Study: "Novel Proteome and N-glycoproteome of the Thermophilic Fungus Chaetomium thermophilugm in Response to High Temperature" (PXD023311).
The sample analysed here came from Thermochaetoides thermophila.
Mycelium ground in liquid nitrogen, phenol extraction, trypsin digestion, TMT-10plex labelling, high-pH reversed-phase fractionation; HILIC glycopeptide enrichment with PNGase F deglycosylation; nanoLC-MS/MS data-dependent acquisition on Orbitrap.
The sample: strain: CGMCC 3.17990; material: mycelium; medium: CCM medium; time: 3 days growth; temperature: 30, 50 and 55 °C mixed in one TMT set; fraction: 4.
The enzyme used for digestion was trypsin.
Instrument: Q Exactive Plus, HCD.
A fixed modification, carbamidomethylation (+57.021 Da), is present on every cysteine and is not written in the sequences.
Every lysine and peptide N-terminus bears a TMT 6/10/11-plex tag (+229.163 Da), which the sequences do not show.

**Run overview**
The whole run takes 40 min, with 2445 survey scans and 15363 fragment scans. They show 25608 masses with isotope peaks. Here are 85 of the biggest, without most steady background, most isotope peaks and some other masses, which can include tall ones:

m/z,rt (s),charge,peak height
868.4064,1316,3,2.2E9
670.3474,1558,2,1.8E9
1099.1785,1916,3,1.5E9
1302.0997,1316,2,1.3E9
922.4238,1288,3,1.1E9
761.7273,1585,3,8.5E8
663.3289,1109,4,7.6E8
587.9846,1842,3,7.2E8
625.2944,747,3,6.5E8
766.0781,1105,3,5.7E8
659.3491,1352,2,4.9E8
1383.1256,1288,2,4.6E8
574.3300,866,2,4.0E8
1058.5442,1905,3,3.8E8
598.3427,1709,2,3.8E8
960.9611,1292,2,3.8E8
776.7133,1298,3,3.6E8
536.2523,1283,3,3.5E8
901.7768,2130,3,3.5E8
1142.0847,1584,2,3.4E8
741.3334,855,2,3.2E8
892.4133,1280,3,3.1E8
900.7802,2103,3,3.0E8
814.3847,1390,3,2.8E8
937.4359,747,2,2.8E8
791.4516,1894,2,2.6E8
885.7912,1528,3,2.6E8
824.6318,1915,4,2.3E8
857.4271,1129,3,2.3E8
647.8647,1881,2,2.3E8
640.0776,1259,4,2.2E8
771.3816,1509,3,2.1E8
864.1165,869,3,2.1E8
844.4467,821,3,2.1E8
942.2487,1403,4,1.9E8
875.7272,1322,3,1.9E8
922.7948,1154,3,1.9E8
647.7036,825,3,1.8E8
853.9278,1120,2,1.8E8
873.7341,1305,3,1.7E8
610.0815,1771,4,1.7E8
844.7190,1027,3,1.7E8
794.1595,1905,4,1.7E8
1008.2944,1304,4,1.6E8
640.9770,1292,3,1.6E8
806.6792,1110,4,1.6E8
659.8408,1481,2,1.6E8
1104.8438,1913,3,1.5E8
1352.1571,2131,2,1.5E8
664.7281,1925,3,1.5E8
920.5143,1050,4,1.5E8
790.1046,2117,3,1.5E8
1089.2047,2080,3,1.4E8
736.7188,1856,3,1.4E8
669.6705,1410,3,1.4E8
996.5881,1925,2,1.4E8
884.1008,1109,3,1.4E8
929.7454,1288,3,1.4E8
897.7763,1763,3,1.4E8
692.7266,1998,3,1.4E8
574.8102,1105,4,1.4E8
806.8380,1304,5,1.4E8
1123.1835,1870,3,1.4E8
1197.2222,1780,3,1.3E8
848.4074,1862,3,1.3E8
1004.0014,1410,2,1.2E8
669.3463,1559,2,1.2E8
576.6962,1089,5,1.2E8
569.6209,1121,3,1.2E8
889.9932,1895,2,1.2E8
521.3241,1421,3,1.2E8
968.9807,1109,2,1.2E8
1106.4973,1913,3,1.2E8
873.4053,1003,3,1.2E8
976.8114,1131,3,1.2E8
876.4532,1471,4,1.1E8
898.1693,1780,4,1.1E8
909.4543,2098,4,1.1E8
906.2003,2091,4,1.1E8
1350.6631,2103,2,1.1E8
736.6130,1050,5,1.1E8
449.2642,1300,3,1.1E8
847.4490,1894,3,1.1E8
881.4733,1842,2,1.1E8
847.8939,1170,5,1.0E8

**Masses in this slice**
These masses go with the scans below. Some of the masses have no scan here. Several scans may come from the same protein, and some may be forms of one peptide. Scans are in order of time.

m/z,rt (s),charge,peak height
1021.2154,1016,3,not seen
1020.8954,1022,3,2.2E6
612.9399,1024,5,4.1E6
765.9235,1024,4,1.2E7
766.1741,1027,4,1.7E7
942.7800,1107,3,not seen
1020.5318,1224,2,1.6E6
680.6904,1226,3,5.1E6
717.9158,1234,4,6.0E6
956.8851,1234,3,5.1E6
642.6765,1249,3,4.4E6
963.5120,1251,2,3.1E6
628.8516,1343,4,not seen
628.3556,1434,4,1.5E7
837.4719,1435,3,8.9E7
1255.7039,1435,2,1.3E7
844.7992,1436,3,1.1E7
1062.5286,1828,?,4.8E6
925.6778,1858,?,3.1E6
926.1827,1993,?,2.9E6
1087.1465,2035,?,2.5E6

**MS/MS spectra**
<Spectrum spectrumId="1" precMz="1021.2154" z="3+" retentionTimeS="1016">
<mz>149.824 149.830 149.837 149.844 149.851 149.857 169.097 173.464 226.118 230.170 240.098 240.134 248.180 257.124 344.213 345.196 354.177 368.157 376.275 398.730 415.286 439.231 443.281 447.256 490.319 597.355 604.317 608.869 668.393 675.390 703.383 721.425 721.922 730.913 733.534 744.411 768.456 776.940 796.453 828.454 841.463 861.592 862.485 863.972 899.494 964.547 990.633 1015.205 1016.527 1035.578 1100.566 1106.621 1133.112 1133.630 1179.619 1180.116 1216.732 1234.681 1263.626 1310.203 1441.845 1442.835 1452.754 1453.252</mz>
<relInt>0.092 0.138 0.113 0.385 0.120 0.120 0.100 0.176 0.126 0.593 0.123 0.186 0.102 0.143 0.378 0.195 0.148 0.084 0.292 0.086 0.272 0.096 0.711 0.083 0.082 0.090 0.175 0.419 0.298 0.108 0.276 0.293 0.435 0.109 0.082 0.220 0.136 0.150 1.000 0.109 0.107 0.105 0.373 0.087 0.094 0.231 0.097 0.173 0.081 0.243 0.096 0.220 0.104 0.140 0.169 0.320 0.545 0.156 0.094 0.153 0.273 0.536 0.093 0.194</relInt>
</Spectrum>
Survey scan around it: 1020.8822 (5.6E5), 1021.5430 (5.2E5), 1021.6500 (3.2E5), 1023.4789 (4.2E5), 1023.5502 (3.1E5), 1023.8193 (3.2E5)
Matches:
  NVPGAQPAAAQQQQPQ[+0.9840]PEEQKK at M+1 (outside chance, 30%)
  NVPGAQPAAAQQQQ[+0.9840]PQPEEQKK at M+1 (outside chance, 20%)
  NVPGAQPAAAQQQQ[+0.9840]PQ[+0.9840]PEEQKK (outside chance, 15%)
  NVPGAQPAAAQQQ[+0.9840]QPQ[+0.9840]PEEQKK (outside chance, 5%)
Interpreted peaks (best match): y1 = 376.275 | y2 = 733.534 | y3 = 861.592 | y4 = 990.633 | y6 = 1216.732 | y6++ = 608.869 | y8 = 1442.835 | y8++ = 721.922 | y16++ = 1133.112 | b1 = 344.213 | b2 = 443.281 | b4 = 597.355 | b5 = 668.393 | b6 = 796.453 | b8 = 964.547 | b9 = 1035.578 | b10 = 1106.621 | b11 = 1234.681 | y9-H2O++ = 776.940 | y10-NH3++ = 841.463 | a2 = 415.286 | a6 = 768.456 | internal PA = 169.097 | internal QP = 226.118 | internal PAA = 240.134 | internal QQ = 257.124 | internal QQP = 354.177 | internal PAAAQ = 439.231 | internal EEQK = 744.411 | intact tag = 230.170

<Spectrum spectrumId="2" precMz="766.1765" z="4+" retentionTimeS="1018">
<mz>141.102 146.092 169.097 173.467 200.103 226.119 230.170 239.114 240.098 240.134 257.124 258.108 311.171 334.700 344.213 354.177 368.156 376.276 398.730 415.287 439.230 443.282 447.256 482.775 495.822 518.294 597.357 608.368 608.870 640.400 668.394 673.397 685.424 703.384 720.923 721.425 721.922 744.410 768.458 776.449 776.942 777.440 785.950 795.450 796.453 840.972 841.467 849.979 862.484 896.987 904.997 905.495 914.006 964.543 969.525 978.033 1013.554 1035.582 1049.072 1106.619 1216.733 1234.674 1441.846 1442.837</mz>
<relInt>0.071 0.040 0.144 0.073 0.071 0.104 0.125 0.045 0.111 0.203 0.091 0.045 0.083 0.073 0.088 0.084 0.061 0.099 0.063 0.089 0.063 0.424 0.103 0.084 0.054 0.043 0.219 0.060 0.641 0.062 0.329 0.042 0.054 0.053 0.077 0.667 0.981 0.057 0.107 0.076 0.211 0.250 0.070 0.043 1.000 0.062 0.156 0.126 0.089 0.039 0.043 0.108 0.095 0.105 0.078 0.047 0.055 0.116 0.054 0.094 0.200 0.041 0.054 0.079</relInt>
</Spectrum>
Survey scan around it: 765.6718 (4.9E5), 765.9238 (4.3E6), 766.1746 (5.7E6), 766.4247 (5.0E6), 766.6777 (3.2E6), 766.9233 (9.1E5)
Matches:
  NVPGAQPAAAQQQQ[+0.9840]PQPEEQKK at M+1 (uncertain, 50%)
  NVPGAQPAAAQQQQPQ[+0.9840]PEEQKK at M+1 (outside chance, 35%)
  NVPGAQPAAAQQQ[+0.9840]QPQPEEQKK at M+1 (outside chance, 5%)
Interpreted peaks (best match): y1 = 376.276 | y4++ = 495.822 | y6 = 1216.733 | y6++ = 608.870 | y8 = 1441.846 | y8++ = 721.425 | y9++ = 785.950 | y10++ = 849.979 | y11++ = 914.006 | y12++ = 978.033 | y13++ = 1013.554 | y14++ = 1049.072 | b1 = 344.213 | b2 = 443.282 | b4 = 597.357 | b5 = 668.394 | b6 = 796.453 | b8 = 964.543 | b9 = 1035.582 | b10 = 1106.619 | b11 = 1234.674 | y9-H2O++ = 776.942 | y9-NH3++ = 777.440 | y10-H2O++ = 840.972 | y10-NH3++ = 841.467 | y11-H2O++ = 904.997 | y11-NH3++ = 905.495 | y12-NH3++ = 969.525 | a2 = 415.287 | a5 = 640.400 | a6 = 768.458 | internal PA-CO = 141.102 | internal PA = 169.097 | internal AQ = 200.103 | internal QP = 226.119 | internal PAA = 240.134 | internal QQ = 257.124 | internal QQ[+0.9840] = 258.108 | internal PAAA = 311.171 | internal PGAQ = 354.177 | internal PAAAQ = 439.230 | internal EEQK = 744.410 | intact tag = 230.170 | y8++ isotope = 721.922

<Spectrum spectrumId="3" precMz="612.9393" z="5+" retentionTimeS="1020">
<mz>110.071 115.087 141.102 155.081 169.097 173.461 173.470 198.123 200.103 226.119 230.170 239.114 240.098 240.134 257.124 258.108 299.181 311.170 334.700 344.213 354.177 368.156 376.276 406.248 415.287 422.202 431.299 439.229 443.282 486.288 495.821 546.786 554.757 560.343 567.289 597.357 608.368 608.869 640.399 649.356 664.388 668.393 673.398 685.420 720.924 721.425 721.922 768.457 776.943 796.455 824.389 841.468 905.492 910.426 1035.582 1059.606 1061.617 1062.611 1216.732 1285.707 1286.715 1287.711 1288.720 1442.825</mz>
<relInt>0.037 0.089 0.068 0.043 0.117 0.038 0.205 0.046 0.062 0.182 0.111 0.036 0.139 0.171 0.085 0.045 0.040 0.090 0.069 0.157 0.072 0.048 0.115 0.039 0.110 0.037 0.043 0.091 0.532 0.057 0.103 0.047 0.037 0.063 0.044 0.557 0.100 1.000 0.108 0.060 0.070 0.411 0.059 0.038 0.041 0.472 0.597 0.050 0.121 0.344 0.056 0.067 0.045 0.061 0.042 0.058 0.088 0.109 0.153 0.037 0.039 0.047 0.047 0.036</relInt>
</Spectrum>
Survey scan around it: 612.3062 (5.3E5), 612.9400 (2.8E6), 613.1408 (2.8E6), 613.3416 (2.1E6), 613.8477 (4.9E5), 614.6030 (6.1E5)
Matches:
  NVPGAQPAAAQQQQPQ[+0.9840]PEEQKK (favoured, 70%)
  NVPGAQPAAAQQQQPQPEEQKK at M+1 (outside chance, 5%)
  NVPGAQPAAAQQ[+0.9840]QQPQPEEQKK (outside chance, 5%)
  NVPGAQPAAAQ[+0.9840]QQQPQPEEQKK (outside chance, 5%)
Interpreted peaks (best match): y1 = 376.276 | y3++ = 431.299 | y4++ = 495.821 | y5++ = 560.343 | y6 = 1216.732 | y6++ = 608.869 | y6+++ = 406.248 | y8 = 1442.825 | y8++ = 721.922 | b1 = 344.213 | b2 = 443.282 | b4 = 597.357 | b5 = 668.393 | b6 = 796.455 | b9 = 1035.582 | y7-H2O++ = 664.388 | y9-H2O++ = 776.943 | y10-NH3++ = 841.468 | y11-NH3++ = 905.492 | a2 = 415.287 | a5 = 640.399 | a6 = 768.457 | internal PA-CO = 141.102 | internal PG = 155.081 | internal PA = 169.097 | internal QP-CO = 198.123 | internal AQ = 200.103 | internal QP = 226.119 | internal EQ-H2O = 240.098 | internal PAA = 240.134 | internal QQ = 257.124 | internal EQ = 258.108 | internal PAAA = 311.170 | internal QQP = 354.177 | internal PAAAQ = 439.229 | internal PAAAQQ = 567.289 | intact tag = 230.170

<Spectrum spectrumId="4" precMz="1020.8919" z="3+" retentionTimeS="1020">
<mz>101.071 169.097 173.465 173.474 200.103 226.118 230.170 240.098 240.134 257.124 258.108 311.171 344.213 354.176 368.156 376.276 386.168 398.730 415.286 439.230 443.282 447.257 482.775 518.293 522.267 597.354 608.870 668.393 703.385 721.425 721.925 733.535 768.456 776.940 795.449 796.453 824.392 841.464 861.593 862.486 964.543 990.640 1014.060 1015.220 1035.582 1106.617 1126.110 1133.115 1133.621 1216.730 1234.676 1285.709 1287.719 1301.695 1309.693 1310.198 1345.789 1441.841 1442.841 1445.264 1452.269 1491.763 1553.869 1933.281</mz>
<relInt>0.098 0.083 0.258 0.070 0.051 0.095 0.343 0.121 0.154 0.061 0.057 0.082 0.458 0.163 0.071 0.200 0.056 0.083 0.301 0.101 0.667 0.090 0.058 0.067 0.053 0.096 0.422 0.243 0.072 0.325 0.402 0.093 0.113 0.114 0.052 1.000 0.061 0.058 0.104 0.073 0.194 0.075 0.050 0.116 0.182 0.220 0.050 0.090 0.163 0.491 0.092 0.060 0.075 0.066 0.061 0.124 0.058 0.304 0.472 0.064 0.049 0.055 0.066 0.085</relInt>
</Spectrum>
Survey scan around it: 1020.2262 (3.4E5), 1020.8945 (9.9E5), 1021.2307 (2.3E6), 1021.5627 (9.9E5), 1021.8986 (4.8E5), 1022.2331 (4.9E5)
Matches:
  NVPGAQPAAAQQQQPQ[+0.9840]PEEQKK (uncertain, 40%)
  NVPGAQPAAAQQQ[+0.9840]QPQPEEQKK (outside chance, 25%)
  NVPGAQPAAAQQ[+0.9840]QQPQPEEQKK (outside chance, 20%)
  NVPGAQPAAAQQQQ[+0.9840]PQPEEQKK (outside chance, 10%)
Positional isomers that this scan does not fully resolve.
Interpreted peaks (best match): y1 = 376.276 | y2 = 733.535 | y3 = 861.593 | y4 = 990.640 | y6 = 1216.730 | y6++ = 608.870 | y8++ = 721.925 | y16++ = 1133.115 | y20++ = 1309.693 | b1 = 344.213 | b2 = 443.282 | b4 = 597.354 | b5 = 668.393 | b6 = 796.453 | b8 = 964.543 | b9 = 1035.582 | b10 = 1106.617 | b11 = 1234.676 | y9-NH3 = 1553.869 | y9-H2O++ = 776.940 | y10-NH3++ = 841.464 | a2 = 415.286 | a6 = 768.456 | p-NH3+++ = 1015.220 | internal PA = 169.097 | internal AQ = 200.103 | internal QP = 226.118 | internal EQ-H2O = 240.098 | internal PAA = 240.134 | internal QQ = 257.124 | internal EQ = 258.108 | internal PAAA = 311.171 | internal QQP = 354.176 | internal PAAAQ = 439.230 | internal PGAQPA = 522.267 | Imm-Q = 101.071 | intact tag = 230.170 | y16++ isotope = 1133.621 | y20++ isotope = 1310.198

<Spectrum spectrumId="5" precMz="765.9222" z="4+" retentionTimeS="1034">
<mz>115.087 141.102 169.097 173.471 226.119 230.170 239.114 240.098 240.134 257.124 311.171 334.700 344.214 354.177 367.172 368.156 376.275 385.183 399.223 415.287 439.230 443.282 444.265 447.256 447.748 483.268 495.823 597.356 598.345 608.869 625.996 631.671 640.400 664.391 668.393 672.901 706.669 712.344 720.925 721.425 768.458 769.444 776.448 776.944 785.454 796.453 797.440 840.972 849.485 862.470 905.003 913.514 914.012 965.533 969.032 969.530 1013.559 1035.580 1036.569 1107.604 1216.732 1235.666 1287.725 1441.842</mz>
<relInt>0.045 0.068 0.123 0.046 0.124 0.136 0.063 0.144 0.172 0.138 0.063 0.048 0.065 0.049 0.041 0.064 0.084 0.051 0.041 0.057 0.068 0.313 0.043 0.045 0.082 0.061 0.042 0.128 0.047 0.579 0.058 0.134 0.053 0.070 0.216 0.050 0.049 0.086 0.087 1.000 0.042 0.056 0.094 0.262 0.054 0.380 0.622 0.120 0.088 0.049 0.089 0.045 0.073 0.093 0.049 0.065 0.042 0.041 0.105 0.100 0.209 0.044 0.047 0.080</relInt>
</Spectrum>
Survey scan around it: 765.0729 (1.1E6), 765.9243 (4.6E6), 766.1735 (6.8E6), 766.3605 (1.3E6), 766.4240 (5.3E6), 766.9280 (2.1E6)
Matches:
  NVPGAQ[+0.9840]PAAAQQQQPQPEEQKK (probable, 95%)
Interpreted peaks: y1 = 376.275 | y4++ = 495.823 | y6 = 1216.732 | y6++ = 608.869 | y7++ = 672.901 | y8 = 1441.842 | y8++ = 721.425 | y9++ = 785.454 | y10++ = 849.485 | y11++ = 913.514 | b1 = 344.214 | b2 = 443.282 | b4 = 597.356 | b5 = 668.393 | b6 = 797.440 | b8 = 965.533 | b9 = 1036.569 | b10 = 1107.604 | b11 = 1235.666 | y7-NH3++ = 664.391 | y9-H2O++ = 776.448 | y9-NH3++ = 776.944 | y10-NH3++ = 840.972 | y11-NH3++ = 905.003 | y12-NH3++ = 969.032 | a2 = 415.287 | a5 = 640.400 | a6 = 769.444 | internal PA-CO = 141.102 | internal PA = 169.097 | internal QP = 226.119 | internal PAA = 240.134 | internal QQ = 257.124 | internal PAAA = 311.171 | internal QQP = 354.177 | internal QQQ = 385.183 | internal PAAAQ = 439.230 | intact tag = 230.170 | y11++ isotope = 914.012 | y12-NH3++ isotope = 969.530

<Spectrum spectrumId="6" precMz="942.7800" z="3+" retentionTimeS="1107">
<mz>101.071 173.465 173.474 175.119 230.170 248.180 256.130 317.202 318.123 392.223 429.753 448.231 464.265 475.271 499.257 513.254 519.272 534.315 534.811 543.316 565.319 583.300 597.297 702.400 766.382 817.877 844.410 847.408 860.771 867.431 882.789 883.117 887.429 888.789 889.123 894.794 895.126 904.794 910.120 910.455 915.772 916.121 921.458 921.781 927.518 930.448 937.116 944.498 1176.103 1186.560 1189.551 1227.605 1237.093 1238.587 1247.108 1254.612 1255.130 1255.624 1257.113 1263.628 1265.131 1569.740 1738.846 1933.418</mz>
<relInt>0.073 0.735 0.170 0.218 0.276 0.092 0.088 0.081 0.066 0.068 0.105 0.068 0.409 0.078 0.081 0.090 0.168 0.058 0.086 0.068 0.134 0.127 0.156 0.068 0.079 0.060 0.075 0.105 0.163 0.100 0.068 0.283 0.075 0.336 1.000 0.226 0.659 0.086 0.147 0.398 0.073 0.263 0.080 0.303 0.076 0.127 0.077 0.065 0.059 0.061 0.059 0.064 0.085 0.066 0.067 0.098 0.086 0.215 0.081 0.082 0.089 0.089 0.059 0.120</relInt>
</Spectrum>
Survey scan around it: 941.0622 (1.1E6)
Matches:
  SSALNRS[+79.9663]PAPGTQQQM[+15.9949]QAEALCR (probable, 90%)
Interpreted peaks: y1 = 175.119 | y3 = 448.231 | y4 = 519.272 | y7 = 847.408 | b1 = 317.202 | b3 = 475.271 | b5 = 702.400 | b6++ = 429.753 | b7++ = 513.254 | b9++ = 597.297 | y2-NH3 = 318.123 | y8-CH4SO = 930.448 | y10-CH4SO = 1186.560 | y14-CH4SO = 1569.740 | b7-H3PO4 = 927.518 | b7-H3PO4++ = 464.265 | b14-NH3++ = 844.410 | p-H3PO4+++ = 910.120 | internal PGT = 256.130 | Imm-Q = 101.071 | intact tag = 230.170 | p-H3PO4+++ isotope = 910.455

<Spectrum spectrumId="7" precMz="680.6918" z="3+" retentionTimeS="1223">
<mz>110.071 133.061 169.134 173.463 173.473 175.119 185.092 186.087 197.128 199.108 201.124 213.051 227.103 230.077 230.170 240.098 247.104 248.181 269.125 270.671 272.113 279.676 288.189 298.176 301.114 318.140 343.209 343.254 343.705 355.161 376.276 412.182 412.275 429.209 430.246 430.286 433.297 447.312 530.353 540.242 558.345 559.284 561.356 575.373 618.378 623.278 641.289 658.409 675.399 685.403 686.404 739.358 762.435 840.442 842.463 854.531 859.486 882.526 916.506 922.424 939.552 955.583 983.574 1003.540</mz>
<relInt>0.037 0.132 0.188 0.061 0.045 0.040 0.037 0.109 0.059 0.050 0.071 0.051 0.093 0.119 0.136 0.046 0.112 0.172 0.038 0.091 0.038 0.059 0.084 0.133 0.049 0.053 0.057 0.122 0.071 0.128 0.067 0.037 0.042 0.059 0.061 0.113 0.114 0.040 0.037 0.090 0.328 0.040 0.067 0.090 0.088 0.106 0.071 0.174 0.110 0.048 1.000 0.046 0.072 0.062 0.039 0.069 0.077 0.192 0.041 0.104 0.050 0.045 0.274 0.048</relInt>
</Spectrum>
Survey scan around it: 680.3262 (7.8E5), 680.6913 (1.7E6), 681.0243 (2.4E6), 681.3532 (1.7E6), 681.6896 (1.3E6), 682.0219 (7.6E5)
Matches:
  ISQQPVTPEQGQTVANN (secure, 99%)
Interpreted peaks: y1 = 133.061 | y2 = 247.104 | y3 = 318.140 | b1 = 343.254 | b2 = 430.286 | b3 = 558.345 | b4 = 686.404 | b6 = 882.526 | b7 = 983.574 | y2-NH3 = 230.077 | y3-NH3 = 301.114 | b2-H2O = 412.275 | a3 = 530.353 | a4 = 658.409 | a6 = 854.531 | a7 = 955.583 | internal PV-CO = 169.134 | internal QG = 186.087 | internal PV = 197.128 | internal TP = 199.108 | internal VT = 201.124 | internal PE = 227.103 | internal PVT = 298.176 | internal PEQ = 355.161 | internal PEQG = 412.182 | internal PEQGQ = 540.242 | internal PEQGQT = 641.289 | intact tag = 230.170

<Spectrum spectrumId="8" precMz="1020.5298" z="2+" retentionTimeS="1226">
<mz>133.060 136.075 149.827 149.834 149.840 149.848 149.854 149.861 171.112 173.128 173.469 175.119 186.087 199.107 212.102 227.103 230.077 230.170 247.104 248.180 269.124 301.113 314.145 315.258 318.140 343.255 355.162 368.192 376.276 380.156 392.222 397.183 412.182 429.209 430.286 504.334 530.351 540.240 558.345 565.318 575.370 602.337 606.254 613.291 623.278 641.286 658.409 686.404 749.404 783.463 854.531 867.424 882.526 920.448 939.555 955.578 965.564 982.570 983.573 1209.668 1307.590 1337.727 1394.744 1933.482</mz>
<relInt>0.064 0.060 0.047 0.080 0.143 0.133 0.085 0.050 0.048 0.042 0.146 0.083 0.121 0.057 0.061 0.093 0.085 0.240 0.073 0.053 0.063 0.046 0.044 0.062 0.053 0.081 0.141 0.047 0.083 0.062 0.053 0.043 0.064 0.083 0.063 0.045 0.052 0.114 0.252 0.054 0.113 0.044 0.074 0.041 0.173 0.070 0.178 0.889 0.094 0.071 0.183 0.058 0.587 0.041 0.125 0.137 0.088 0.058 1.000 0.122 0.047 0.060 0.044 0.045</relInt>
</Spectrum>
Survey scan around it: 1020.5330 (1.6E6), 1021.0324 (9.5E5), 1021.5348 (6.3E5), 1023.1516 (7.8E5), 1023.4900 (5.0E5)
Same neutral mass as scan 7, in a different charge state and at about the same time. Recurring here: that scan's b2, b3, b4, b6, b7, y1, y2 and y3.
Matches:
  ISQQPVTPEQGQTVANN (secure, 99%)
Interpreted peaks: y1 = 133.060 | y2 = 247.104 | y3 = 318.140 | b1 = 343.255 | b2 = 430.286 | b3 = 558.345 | b4 = 686.404 | b5 = 783.463 | b6 = 882.526 | b7 = 983.573 | b9 = 1209.668 | b10 = 1337.727 | b11 = 1394.744 | y2-NH3 = 230.077 | y3-NH3 = 301.113 | b7-H2O = 965.564 | a1 = 315.258 | a3 = 530.351 | a4 = 658.409 | a6 = 854.531 | a7 = 955.578 | internal VA = 171.112 | internal QG = 186.087 | internal TP = 199.107 | internal PE = 227.103 | internal QGQ = 314.145 | internal PEQ = 355.162 | internal PEQG = 412.182 | internal PEQGQ = 540.240 | internal PEQGQT = 641.286 | intact tag = 230.170

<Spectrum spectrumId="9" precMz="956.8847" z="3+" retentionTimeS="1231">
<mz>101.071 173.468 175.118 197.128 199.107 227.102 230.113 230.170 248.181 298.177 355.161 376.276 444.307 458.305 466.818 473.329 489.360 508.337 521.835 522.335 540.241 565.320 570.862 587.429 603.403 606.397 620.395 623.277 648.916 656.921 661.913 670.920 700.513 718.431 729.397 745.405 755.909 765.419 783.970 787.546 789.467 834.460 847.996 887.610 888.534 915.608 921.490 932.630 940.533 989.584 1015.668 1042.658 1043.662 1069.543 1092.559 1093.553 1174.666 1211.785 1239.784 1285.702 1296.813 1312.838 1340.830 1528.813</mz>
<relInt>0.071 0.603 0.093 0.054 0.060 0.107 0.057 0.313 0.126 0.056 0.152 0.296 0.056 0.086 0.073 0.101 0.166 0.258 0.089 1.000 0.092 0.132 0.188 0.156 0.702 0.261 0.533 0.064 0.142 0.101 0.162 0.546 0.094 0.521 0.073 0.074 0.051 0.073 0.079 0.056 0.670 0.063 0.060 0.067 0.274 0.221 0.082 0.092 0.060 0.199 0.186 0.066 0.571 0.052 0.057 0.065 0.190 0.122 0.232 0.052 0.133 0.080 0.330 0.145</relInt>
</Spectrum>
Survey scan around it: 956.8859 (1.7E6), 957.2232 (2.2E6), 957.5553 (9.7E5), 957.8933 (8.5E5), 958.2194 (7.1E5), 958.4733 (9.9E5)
Matches:
  KISQQPVTPEQGQTVAN[+0.9840]NIK (secure, 98%)
Interpreted peaks: y1 = 376.276 | y2 = 489.360 | y3 = 603.403 | y4 = 718.431 | y5 = 789.467 | y6 = 888.534 | y7 = 989.584 | y9 = 1174.666 | y12 = 1528.813 | b1 = 587.429 | b2 = 700.513 | b3 = 787.546 | b4 = 915.608 | b4++ = 458.305 | b5 = 1043.662 | b5++ = 522.335 | b6++ = 570.862 | b7 = 1239.784 | b7++ = 620.395 | b8 = 1340.830 | b8++ = 670.920 | b10++ = 783.970 | b11++ = 847.996 | b13++ = 940.533 | y10-NH3 = 1285.702 | y12-H2O++ = 755.909 | b8-H2O++ = 661.913 | a4 = 887.610 | a5 = 1015.668 | a7 = 1211.785 | a8 = 1312.838 | internal PV = 197.128 | internal TP = 199.107 | internal PE = 227.102 | internal QT = 230.113 | internal PVT = 298.177 | internal PEQ = 355.161 | internal PEQGQ = 540.241 | Imm-Q = 101.071 | intact tag = 230.170

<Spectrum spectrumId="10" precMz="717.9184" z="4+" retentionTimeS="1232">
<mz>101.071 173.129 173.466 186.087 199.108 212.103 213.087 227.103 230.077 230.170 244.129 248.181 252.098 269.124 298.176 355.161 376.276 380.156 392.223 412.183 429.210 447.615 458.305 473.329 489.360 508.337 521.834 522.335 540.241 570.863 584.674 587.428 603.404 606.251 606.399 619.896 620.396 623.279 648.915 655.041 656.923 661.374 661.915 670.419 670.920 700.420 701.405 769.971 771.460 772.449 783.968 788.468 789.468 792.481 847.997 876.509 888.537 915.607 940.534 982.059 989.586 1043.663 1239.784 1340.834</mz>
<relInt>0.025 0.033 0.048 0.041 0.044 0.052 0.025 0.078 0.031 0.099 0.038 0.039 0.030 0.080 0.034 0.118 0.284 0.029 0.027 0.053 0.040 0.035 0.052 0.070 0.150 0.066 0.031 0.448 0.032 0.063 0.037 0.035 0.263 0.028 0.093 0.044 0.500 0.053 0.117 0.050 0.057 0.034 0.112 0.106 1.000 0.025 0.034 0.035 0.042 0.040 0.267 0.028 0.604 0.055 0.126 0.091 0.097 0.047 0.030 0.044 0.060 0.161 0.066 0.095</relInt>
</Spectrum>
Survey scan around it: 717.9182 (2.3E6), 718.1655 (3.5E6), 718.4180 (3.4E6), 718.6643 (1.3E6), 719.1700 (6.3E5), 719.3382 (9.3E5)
Same neutral mass as scan 9, at another charge and at about the same time. Recurring here: that scan's b11++, b13++, y1, y2, y3, y5, y6 and y7.
Matches:
  KISQQPVTPEQGQTVAN[+0.9840]NIK (probable, 95%)
Interpreted peaks: y1 = 376.276 | y2 = 489.360 | y3 = 603.404 | y5 = 789.468 | y6 = 888.537 | y7 = 989.586 | b1 = 587.428 | b4 = 915.607 | b4++ = 458.305 | b5 = 1043.663 | b5++ = 522.335 | b6++ = 570.863 | b7 = 1239.784 | b7++ = 620.396 | b8 = 1340.834 | b8++ = 670.920 | b10++ = 783.968 | b11++ = 847.997 | b12++ = 876.509 | b13++ = 940.534 | y4-H2O = 700.420 | y4-NH3 = 701.405 | y5-NH3 = 772.449 | b8-H2O++ = 661.915 | b14-H2O++ = 982.059 | internal QG = 186.087 | internal TP = 199.108 | internal PE = 227.103 | internal N[+0.9840]N = 230.077 | internal PVT = 298.176 | internal PEQ = 355.161 | internal PEQG = 412.183 | internal PEQGQ = 540.241 | Imm-Q = 101.071 | intact tag = 230.170

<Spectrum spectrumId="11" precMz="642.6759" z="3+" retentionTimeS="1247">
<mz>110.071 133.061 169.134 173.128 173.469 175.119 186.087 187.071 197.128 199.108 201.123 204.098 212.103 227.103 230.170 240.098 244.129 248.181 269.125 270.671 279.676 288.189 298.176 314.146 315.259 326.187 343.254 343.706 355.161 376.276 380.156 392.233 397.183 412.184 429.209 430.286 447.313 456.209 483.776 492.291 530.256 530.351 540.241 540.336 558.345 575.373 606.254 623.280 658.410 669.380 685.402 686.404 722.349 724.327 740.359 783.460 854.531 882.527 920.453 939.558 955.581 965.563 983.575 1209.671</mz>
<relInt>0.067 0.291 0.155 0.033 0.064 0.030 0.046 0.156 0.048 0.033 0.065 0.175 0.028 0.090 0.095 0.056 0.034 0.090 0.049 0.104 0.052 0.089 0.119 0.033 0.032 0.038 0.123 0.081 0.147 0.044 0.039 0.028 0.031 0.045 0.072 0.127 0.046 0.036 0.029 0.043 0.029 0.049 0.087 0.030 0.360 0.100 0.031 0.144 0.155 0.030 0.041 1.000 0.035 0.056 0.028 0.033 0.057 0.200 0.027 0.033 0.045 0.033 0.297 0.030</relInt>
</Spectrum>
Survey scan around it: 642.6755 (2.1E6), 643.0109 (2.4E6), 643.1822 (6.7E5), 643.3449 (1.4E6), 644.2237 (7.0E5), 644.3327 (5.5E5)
Relative to scan 8, the neutral mass is about 114.04 Da lighter. Recurring here: scan 8's b2, b3, b4, b5, b6, b7, b9 and y1. Shifted by that mass: scan 8's y3 to 204.098 (y2 here).
Matches:
  ISQQPVTPEQGQTVAN (secure, 99%)
Interpreted peaks: y1 = 133.061 | y2 = 204.098 | b1 = 343.254 | b2 = 430.286 | b3 = 558.345 | b4 = 686.404 | b5 = 783.460 | b6 = 882.527 | b7 = 983.575 | b9 = 1209.671 | y2-H2O = 186.087 | y2-NH3 = 187.071 | b3-H2O = 540.336 | b4-NH3 = 669.380 | b7-H2O = 965.563 | a1 = 315.259 | a3 = 530.351 | a4 = 658.410 | a6 = 854.531 | a7 = 955.581 | internal PV-CO = 169.134 | internal VT-CO = 173.128 | internal PV = 197.128 | internal TP = 199.108 | internal VT = 201.123 | internal PE = 227.103 | internal PVT = 298.176 | internal QGQ = 314.146 | internal PEQ = 355.161 | internal PEQG = 412.184 | internal TPEQ = 456.209 | internal PEQGQ = 540.241 | intact tag = 230.170

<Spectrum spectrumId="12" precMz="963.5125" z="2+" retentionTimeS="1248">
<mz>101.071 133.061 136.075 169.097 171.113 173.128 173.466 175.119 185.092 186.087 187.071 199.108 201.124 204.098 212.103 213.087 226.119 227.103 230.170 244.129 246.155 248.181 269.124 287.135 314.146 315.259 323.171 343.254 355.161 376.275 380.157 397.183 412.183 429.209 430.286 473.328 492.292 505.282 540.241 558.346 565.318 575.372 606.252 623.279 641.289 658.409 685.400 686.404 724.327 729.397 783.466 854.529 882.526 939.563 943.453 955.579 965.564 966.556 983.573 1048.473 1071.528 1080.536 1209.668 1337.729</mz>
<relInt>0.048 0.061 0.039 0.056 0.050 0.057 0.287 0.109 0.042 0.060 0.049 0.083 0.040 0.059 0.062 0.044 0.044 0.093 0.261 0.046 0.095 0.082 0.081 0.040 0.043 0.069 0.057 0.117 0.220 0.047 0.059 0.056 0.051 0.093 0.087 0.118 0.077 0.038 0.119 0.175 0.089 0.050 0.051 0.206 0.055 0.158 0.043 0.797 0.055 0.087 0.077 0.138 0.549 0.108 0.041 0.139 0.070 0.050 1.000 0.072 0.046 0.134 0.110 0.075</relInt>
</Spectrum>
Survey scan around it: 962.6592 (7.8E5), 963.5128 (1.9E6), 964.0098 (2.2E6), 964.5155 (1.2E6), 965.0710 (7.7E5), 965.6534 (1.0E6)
The same neutral mass as scan 11, in a different charge state and at about the same time. Shared peaks include that scan's b3, b4, b5, b6, b7, b9, y1 and y2.
Matches:
  ISQQPVTPEQGQTVAN (secure, 99%)
Interpreted peaks: y1 = 133.061 | y2 = 204.098 | y9 = 943.453 | b1 = 343.254 | b2 = 430.286 | b3 = 558.346 | b4 = 686.404 | b5 = 783.466 | b6 = 882.526 | b7 = 983.573 | b9 = 1209.668 | b10 = 1337.729 | y2-H2O = 186.087 | y2-NH3 = 187.071 | b7-H2O = 965.564 | b7-NH3 = 966.556 | a1 = 315.259 | a4 = 658.409 | a6 = 854.529 | a7 = 955.579 | internal VA = 171.113 | internal VT-CO = 173.128 | internal TP = 199.108 | internal VT = 201.124 | internal QP = 226.119 | internal PE = 227.103 | internal GQT-H2O = 269.124 | internal GQT = 287.135 | internal QGQ = 314.146 | internal PEQ = 355.161 | internal PEQG = 412.183 | internal PEQGQ = 540.241 | internal PEQGQT = 641.289 | Imm-Q = 101.071 | intact tag = 230.170

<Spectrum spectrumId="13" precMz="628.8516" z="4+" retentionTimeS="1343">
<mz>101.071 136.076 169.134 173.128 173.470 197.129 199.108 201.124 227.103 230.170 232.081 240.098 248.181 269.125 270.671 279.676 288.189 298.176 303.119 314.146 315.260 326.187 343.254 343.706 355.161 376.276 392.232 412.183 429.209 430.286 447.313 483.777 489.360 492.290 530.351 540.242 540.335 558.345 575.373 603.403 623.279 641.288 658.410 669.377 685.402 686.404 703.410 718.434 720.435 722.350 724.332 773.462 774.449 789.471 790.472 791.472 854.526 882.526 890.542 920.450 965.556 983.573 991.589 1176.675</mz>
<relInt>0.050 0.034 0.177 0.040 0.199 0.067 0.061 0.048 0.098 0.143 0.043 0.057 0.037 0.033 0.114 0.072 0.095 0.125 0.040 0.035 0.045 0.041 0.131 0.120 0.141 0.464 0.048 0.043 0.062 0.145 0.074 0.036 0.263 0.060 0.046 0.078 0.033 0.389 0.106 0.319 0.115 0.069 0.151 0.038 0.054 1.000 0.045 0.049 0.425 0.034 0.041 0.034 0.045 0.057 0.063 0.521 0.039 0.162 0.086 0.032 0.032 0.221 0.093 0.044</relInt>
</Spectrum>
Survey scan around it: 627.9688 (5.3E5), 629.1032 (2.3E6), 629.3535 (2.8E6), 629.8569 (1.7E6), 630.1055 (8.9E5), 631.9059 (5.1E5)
Matches:
  ISQQPVTPEQGQTVAN[+0.9840]NIK at M+1 (probable, 85%)
Interpreted peaks: y1 = 376.276 | y2 = 489.360 | y3 = 603.403 | y4 = 718.434 | y5 = 789.471 | b1 = 343.254 | b2 = 430.286 | b3 = 558.345 | b4 = 686.404 | b6 = 882.526 | b7 = 983.573 | b3-H2O = 540.335 | b4-NH3 = 669.377 | b7-H2O = 965.556 | a1 = 315.260 | a3 = 530.351 | a4 = 658.410 | a6 = 854.526 | internal PV-CO = 169.134 | internal VT-CO = 173.128 | internal PV = 197.129 | internal TP = 199.108 | internal VT = 201.124 | internal PE = 227.103 | internal PVT = 298.176 | internal QGQ = 314.146 | internal PEQ = 355.161 | internal PEQG = 412.183 | internal PEQGQ = 540.242 | internal PEQGQT = 641.288 | Imm-Q = 101.071 | intact tag = 230.170 | y5 isotope = 790.472

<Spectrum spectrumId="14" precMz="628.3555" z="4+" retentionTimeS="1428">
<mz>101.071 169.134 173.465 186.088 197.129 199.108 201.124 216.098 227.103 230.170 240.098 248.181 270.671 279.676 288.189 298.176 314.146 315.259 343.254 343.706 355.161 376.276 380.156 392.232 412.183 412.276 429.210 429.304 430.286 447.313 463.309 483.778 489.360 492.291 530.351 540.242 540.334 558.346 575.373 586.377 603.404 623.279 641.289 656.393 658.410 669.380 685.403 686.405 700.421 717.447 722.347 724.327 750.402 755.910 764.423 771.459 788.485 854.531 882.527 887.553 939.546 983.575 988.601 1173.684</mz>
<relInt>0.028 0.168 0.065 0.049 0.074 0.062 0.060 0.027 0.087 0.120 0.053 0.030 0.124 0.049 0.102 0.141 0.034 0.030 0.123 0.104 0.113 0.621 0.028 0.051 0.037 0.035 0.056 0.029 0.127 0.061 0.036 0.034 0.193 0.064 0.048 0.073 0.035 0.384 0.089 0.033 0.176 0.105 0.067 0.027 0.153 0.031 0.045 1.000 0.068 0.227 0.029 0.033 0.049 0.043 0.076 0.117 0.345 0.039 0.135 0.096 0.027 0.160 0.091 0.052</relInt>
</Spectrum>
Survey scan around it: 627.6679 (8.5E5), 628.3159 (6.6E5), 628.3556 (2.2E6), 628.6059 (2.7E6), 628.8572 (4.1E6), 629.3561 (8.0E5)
Compared with scan 7, the neutral mass is about 470.34 Da heavier. The peaks in common include that scan's b1, b2, b3, b4, b6 and b7. Moved by the same mass: scan 7's y1 to 603.404 (y3 here), y2 to 717.447 (y4 here), y3 to 788.485 (y5 here).
Matches:
  ISQQPVTPEQGQTVANNIK (secure, 99%)
Interpreted peaks: y1 = 376.276 | y2 = 489.360 | y3 = 603.404 | y4 = 717.447 | y5 = 788.485 | y6 = 887.553 | y7 = 988.601 | y9 = 1173.684 | y12++ = 764.423 | b1 = 343.254 | b2 = 430.286 | b3 = 558.346 | b4 = 686.405 | b6 = 882.527 | b7 = 983.575 | y3-NH3 = 586.377 | y4-NH3 = 700.421 | y5-NH3 = 771.459 | y12-NH3++ = 755.910 | b2-H2O = 412.276 | b3-H2O = 540.334 | b4-NH3 = 669.380 | a1 = 315.259 | a3 = 530.351 | a4 = 658.410 | a6 = 854.531 | internal PV-CO = 169.134 | internal QG = 186.088 | internal PV = 197.129 | internal TP = 199.108 | internal VT = 201.124 | internal SQ = 216.098 | internal PE = 227.103 | internal PVT = 298.176 | internal QGQ = 314.146 | internal PEQ = 355.161 | internal PEQG = 412.183 | internal PEQGQ = 540.242 | internal PEQGQT = 641.289 | Imm-Q = 101.071 | intact tag = 230.170

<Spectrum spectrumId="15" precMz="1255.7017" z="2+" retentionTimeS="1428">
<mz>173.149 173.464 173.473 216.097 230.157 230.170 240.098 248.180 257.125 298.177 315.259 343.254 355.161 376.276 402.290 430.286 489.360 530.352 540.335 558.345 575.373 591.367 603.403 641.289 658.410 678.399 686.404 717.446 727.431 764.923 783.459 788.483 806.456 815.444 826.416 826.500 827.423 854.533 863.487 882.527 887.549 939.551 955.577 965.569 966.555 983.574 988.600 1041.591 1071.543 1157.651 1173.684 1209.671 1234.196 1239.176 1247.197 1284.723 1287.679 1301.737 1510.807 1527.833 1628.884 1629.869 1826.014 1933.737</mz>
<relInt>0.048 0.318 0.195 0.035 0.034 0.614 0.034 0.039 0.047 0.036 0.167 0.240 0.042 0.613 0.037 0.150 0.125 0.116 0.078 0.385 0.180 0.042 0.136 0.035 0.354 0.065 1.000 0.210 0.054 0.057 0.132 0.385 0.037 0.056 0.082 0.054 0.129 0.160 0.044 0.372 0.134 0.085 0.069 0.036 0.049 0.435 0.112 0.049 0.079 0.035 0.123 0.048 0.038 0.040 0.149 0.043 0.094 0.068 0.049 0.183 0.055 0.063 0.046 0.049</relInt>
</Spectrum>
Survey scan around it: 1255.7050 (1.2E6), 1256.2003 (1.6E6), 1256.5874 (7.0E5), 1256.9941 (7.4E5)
The same neutral mass as scan 14, at another charge and at about the same time. The peaks in common include scan 14's y1, y2, y3, y4, y5, y6, y7 and y9.
Matches:
  ISQQPVTPEQGQTVANNIK (secure, 99%)
Interpreted peaks: y1 = 376.276 | y2 = 489.360 | y3 = 603.403 | y4 = 717.446 | y5 = 788.483 | y6 = 887.549 | y7 = 988.600 | y9 = 1173.684 | y10 = 1301.737 | y12 = 1527.833 | y13 = 1628.884 | b1 = 343.254 | b2 = 430.286 | b3 = 558.345 | b4 = 686.404 | b5 = 783.459 | b6 = 882.527 | b7 = 983.574 | b9 = 1209.671 | y10-NH3 = 1284.723 | y12-NH3 = 1510.807 | b3-H2O = 540.335 | b7-H2O = 965.569 | b7-NH3 = 966.555 | a1 = 315.259 | a2 = 402.290 | a3 = 530.352 | a4 = 658.410 | a6 = 854.533 | a7 = 955.577 | p-NH3++ = 1247.197 | internal SQ = 216.097 | internal QQ = 257.125 | internal PVT = 298.177 | internal PEQ = 355.161 | internal PEQGQT = 641.289 | intact tag = 230.170

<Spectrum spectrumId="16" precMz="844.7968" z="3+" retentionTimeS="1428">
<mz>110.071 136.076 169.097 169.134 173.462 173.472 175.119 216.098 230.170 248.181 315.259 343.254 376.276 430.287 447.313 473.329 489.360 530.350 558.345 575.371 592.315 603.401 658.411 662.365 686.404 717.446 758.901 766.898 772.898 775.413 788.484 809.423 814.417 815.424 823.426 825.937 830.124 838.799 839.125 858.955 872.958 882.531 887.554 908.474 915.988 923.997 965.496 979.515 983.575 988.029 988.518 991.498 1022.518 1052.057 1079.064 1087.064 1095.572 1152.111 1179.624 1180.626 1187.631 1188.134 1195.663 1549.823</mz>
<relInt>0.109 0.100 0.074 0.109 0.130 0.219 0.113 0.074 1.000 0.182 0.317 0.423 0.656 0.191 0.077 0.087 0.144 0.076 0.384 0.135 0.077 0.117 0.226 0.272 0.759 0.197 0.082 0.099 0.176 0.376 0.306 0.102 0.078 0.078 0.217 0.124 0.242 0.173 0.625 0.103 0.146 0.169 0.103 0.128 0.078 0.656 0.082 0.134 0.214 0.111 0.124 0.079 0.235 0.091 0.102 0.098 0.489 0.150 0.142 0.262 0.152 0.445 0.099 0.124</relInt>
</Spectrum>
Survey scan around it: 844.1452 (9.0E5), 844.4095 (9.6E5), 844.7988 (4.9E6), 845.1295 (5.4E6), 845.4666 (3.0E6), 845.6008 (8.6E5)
Matches: none found

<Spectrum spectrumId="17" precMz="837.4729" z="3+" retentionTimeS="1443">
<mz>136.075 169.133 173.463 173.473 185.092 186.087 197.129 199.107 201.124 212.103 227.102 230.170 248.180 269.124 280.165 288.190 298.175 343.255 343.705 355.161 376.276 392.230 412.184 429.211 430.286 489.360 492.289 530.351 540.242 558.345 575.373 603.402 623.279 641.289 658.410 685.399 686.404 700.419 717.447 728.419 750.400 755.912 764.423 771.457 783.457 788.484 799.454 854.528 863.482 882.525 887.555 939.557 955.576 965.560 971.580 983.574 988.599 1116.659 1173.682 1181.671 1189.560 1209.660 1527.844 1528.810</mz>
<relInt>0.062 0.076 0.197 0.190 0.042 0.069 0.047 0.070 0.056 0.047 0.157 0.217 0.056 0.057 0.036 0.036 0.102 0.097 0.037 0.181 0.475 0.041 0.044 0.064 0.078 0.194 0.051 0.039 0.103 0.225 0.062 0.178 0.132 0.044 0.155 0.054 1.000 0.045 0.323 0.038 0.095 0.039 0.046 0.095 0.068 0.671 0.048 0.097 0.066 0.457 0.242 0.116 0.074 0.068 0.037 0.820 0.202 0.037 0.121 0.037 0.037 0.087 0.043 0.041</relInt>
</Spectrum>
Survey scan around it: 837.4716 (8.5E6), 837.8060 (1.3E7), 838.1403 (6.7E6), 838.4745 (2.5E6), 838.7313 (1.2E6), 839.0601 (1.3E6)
The same neutral mass as scan 14, in a different charge state and at about the same time. Shared peaks include scan 14's y2, y3, y4, y5, y6, y7, y9 and y12++.
Matches:
  ISQQPVTPEQGQTVANNIK (secure, 99%)
Interpreted peaks: y1 = 376.276 | y2 = 489.360 | y3 = 603.402 | y4 = 717.447 | y5 = 788.484 | y6 = 887.555 | y7 = 988.599 | y8 = 1116.659 | y9 = 1173.682 | y12 = 1527.844 | y12++ = 764.423 | b1 = 343.255 | b2 = 430.286 | b3 = 558.345 | b4 = 686.404 | b5 = 783.457 | b6 = 882.525 | b7 = 983.574 | b9 = 1209.660 | y4-NH3 = 700.419 | y5-NH3 = 771.457 | y7-NH3 = 971.580 | y12-NH3++ = 755.912 | b7-H2O = 965.560 | a3 = 530.351 | a4 = 658.410 | a6 = 854.528 | a7 = 955.576 | a9 = 1181.671 | internal PV-CO = 169.133 | internal QG = 186.087 | internal PV = 197.129 | internal TP = 199.107 | internal VT = 201.124 | internal PE = 227.102 | internal PVT-H2O = 280.165 | internal PVT = 298.175 | internal PEQ = 355.161 | internal PEQG = 412.184 | internal PEQGQ = 540.242 | internal PEQGQT = 641.289 | intact tag = 230.170

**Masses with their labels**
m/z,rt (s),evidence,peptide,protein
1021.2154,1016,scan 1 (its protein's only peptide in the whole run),NVPGAQPAAAQQQQPQ[+0.9840]PEEQKK at M+1 (only a guess),"Dolichyl-phosphate-mannose--protein mannosyltransferase (G0S039), if the peptide is right (rests on one peptide)"
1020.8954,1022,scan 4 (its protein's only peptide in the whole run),NVPGAQPAAAQQQQPQ[+0.9840]PEEQKK (site uncertain),Dolichyl-phosphate-mannose--protein mannosyltransferase (G0S039) (rests on one peptide)
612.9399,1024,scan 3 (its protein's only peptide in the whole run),NVPGAQPAAAQQQQPQ[+0.9840]PEEQKK (modification uncertain),Dolichyl-phosphate-mannose--protein mannosyltransferase (G0S039) (rests on one peptide)
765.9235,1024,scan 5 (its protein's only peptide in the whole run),NVPGAQ[+0.9840]PAAAQQQQPQPEEQKK,Dolichyl-phosphate-mannose--protein mannosyltransferase (G0S039) (rests on one peptide)
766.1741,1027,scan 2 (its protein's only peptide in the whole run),NVPGAQPAAAQQQQ[+0.9840]PQPEEQKK at M+1 (uncertain),Dolichyl-phosphate-mannose--protein mannosyltransferase (G0S039) (rests on one peptide)
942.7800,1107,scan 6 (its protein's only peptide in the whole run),SSALNRS[+79.9663]PAPGTQQQM[+15.9949]QAEALCR,Serine-threonine protein kinase-like protein (G0SFP5) (rests on one peptide)
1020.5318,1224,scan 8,ISQQPVTPEQGQTVANN,GTP-binding protein rho1-like protein (G0S1H8)
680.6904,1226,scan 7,ISQQPVTPEQGQTVANN,GTP-binding protein rho1-like protein (G0S1H8)
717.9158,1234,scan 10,KISQQPVTPEQGQTVAN[+0.9840]NIK,GTP-binding protein rho1-like protein (G0S1H8)
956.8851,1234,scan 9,KISQQPVTPEQGQTVAN[+0.9840]NIK,GTP-binding protein rho1-like protein (G0S1H8)
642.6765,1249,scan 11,ISQQPVTPEQGQTVAN,GTP-binding protein rho1-like protein (G0S1H8)
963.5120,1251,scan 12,ISQQPVTPEQGQTVAN,GTP-binding protein rho1-like protein (G0S1H8)
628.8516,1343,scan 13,ISQQPVTPEQGQTVAN[+0.9840]NIK at M+1,GTP-binding protein rho1-like protein (G0S1H8)
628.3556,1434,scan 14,ISQQPVTPEQGQTVANNIK,GTP-binding protein rho1-like protein (G0S1H8)
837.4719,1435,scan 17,ISQQPVTPEQGQTVANNIK,GTP-binding protein rho1-like protein (G0S1H8)
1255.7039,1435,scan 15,ISQQPVTPEQGQTVANNIK,GTP-binding protein rho1-like protein (G0S1H8)
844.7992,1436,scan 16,unassigned,-
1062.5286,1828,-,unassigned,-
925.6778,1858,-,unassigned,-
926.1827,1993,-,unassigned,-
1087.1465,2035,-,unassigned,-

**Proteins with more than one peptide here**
- Scans 7, 8, 9, 10, 11, 12, 13, 14, 15 and 17: 4 peptides of GTP-binding protein rho1-like protein (CTHT_0013650, G0S1H8, Chaetomium thermophilum). These scans cover residues 134-153 of its 194 residues.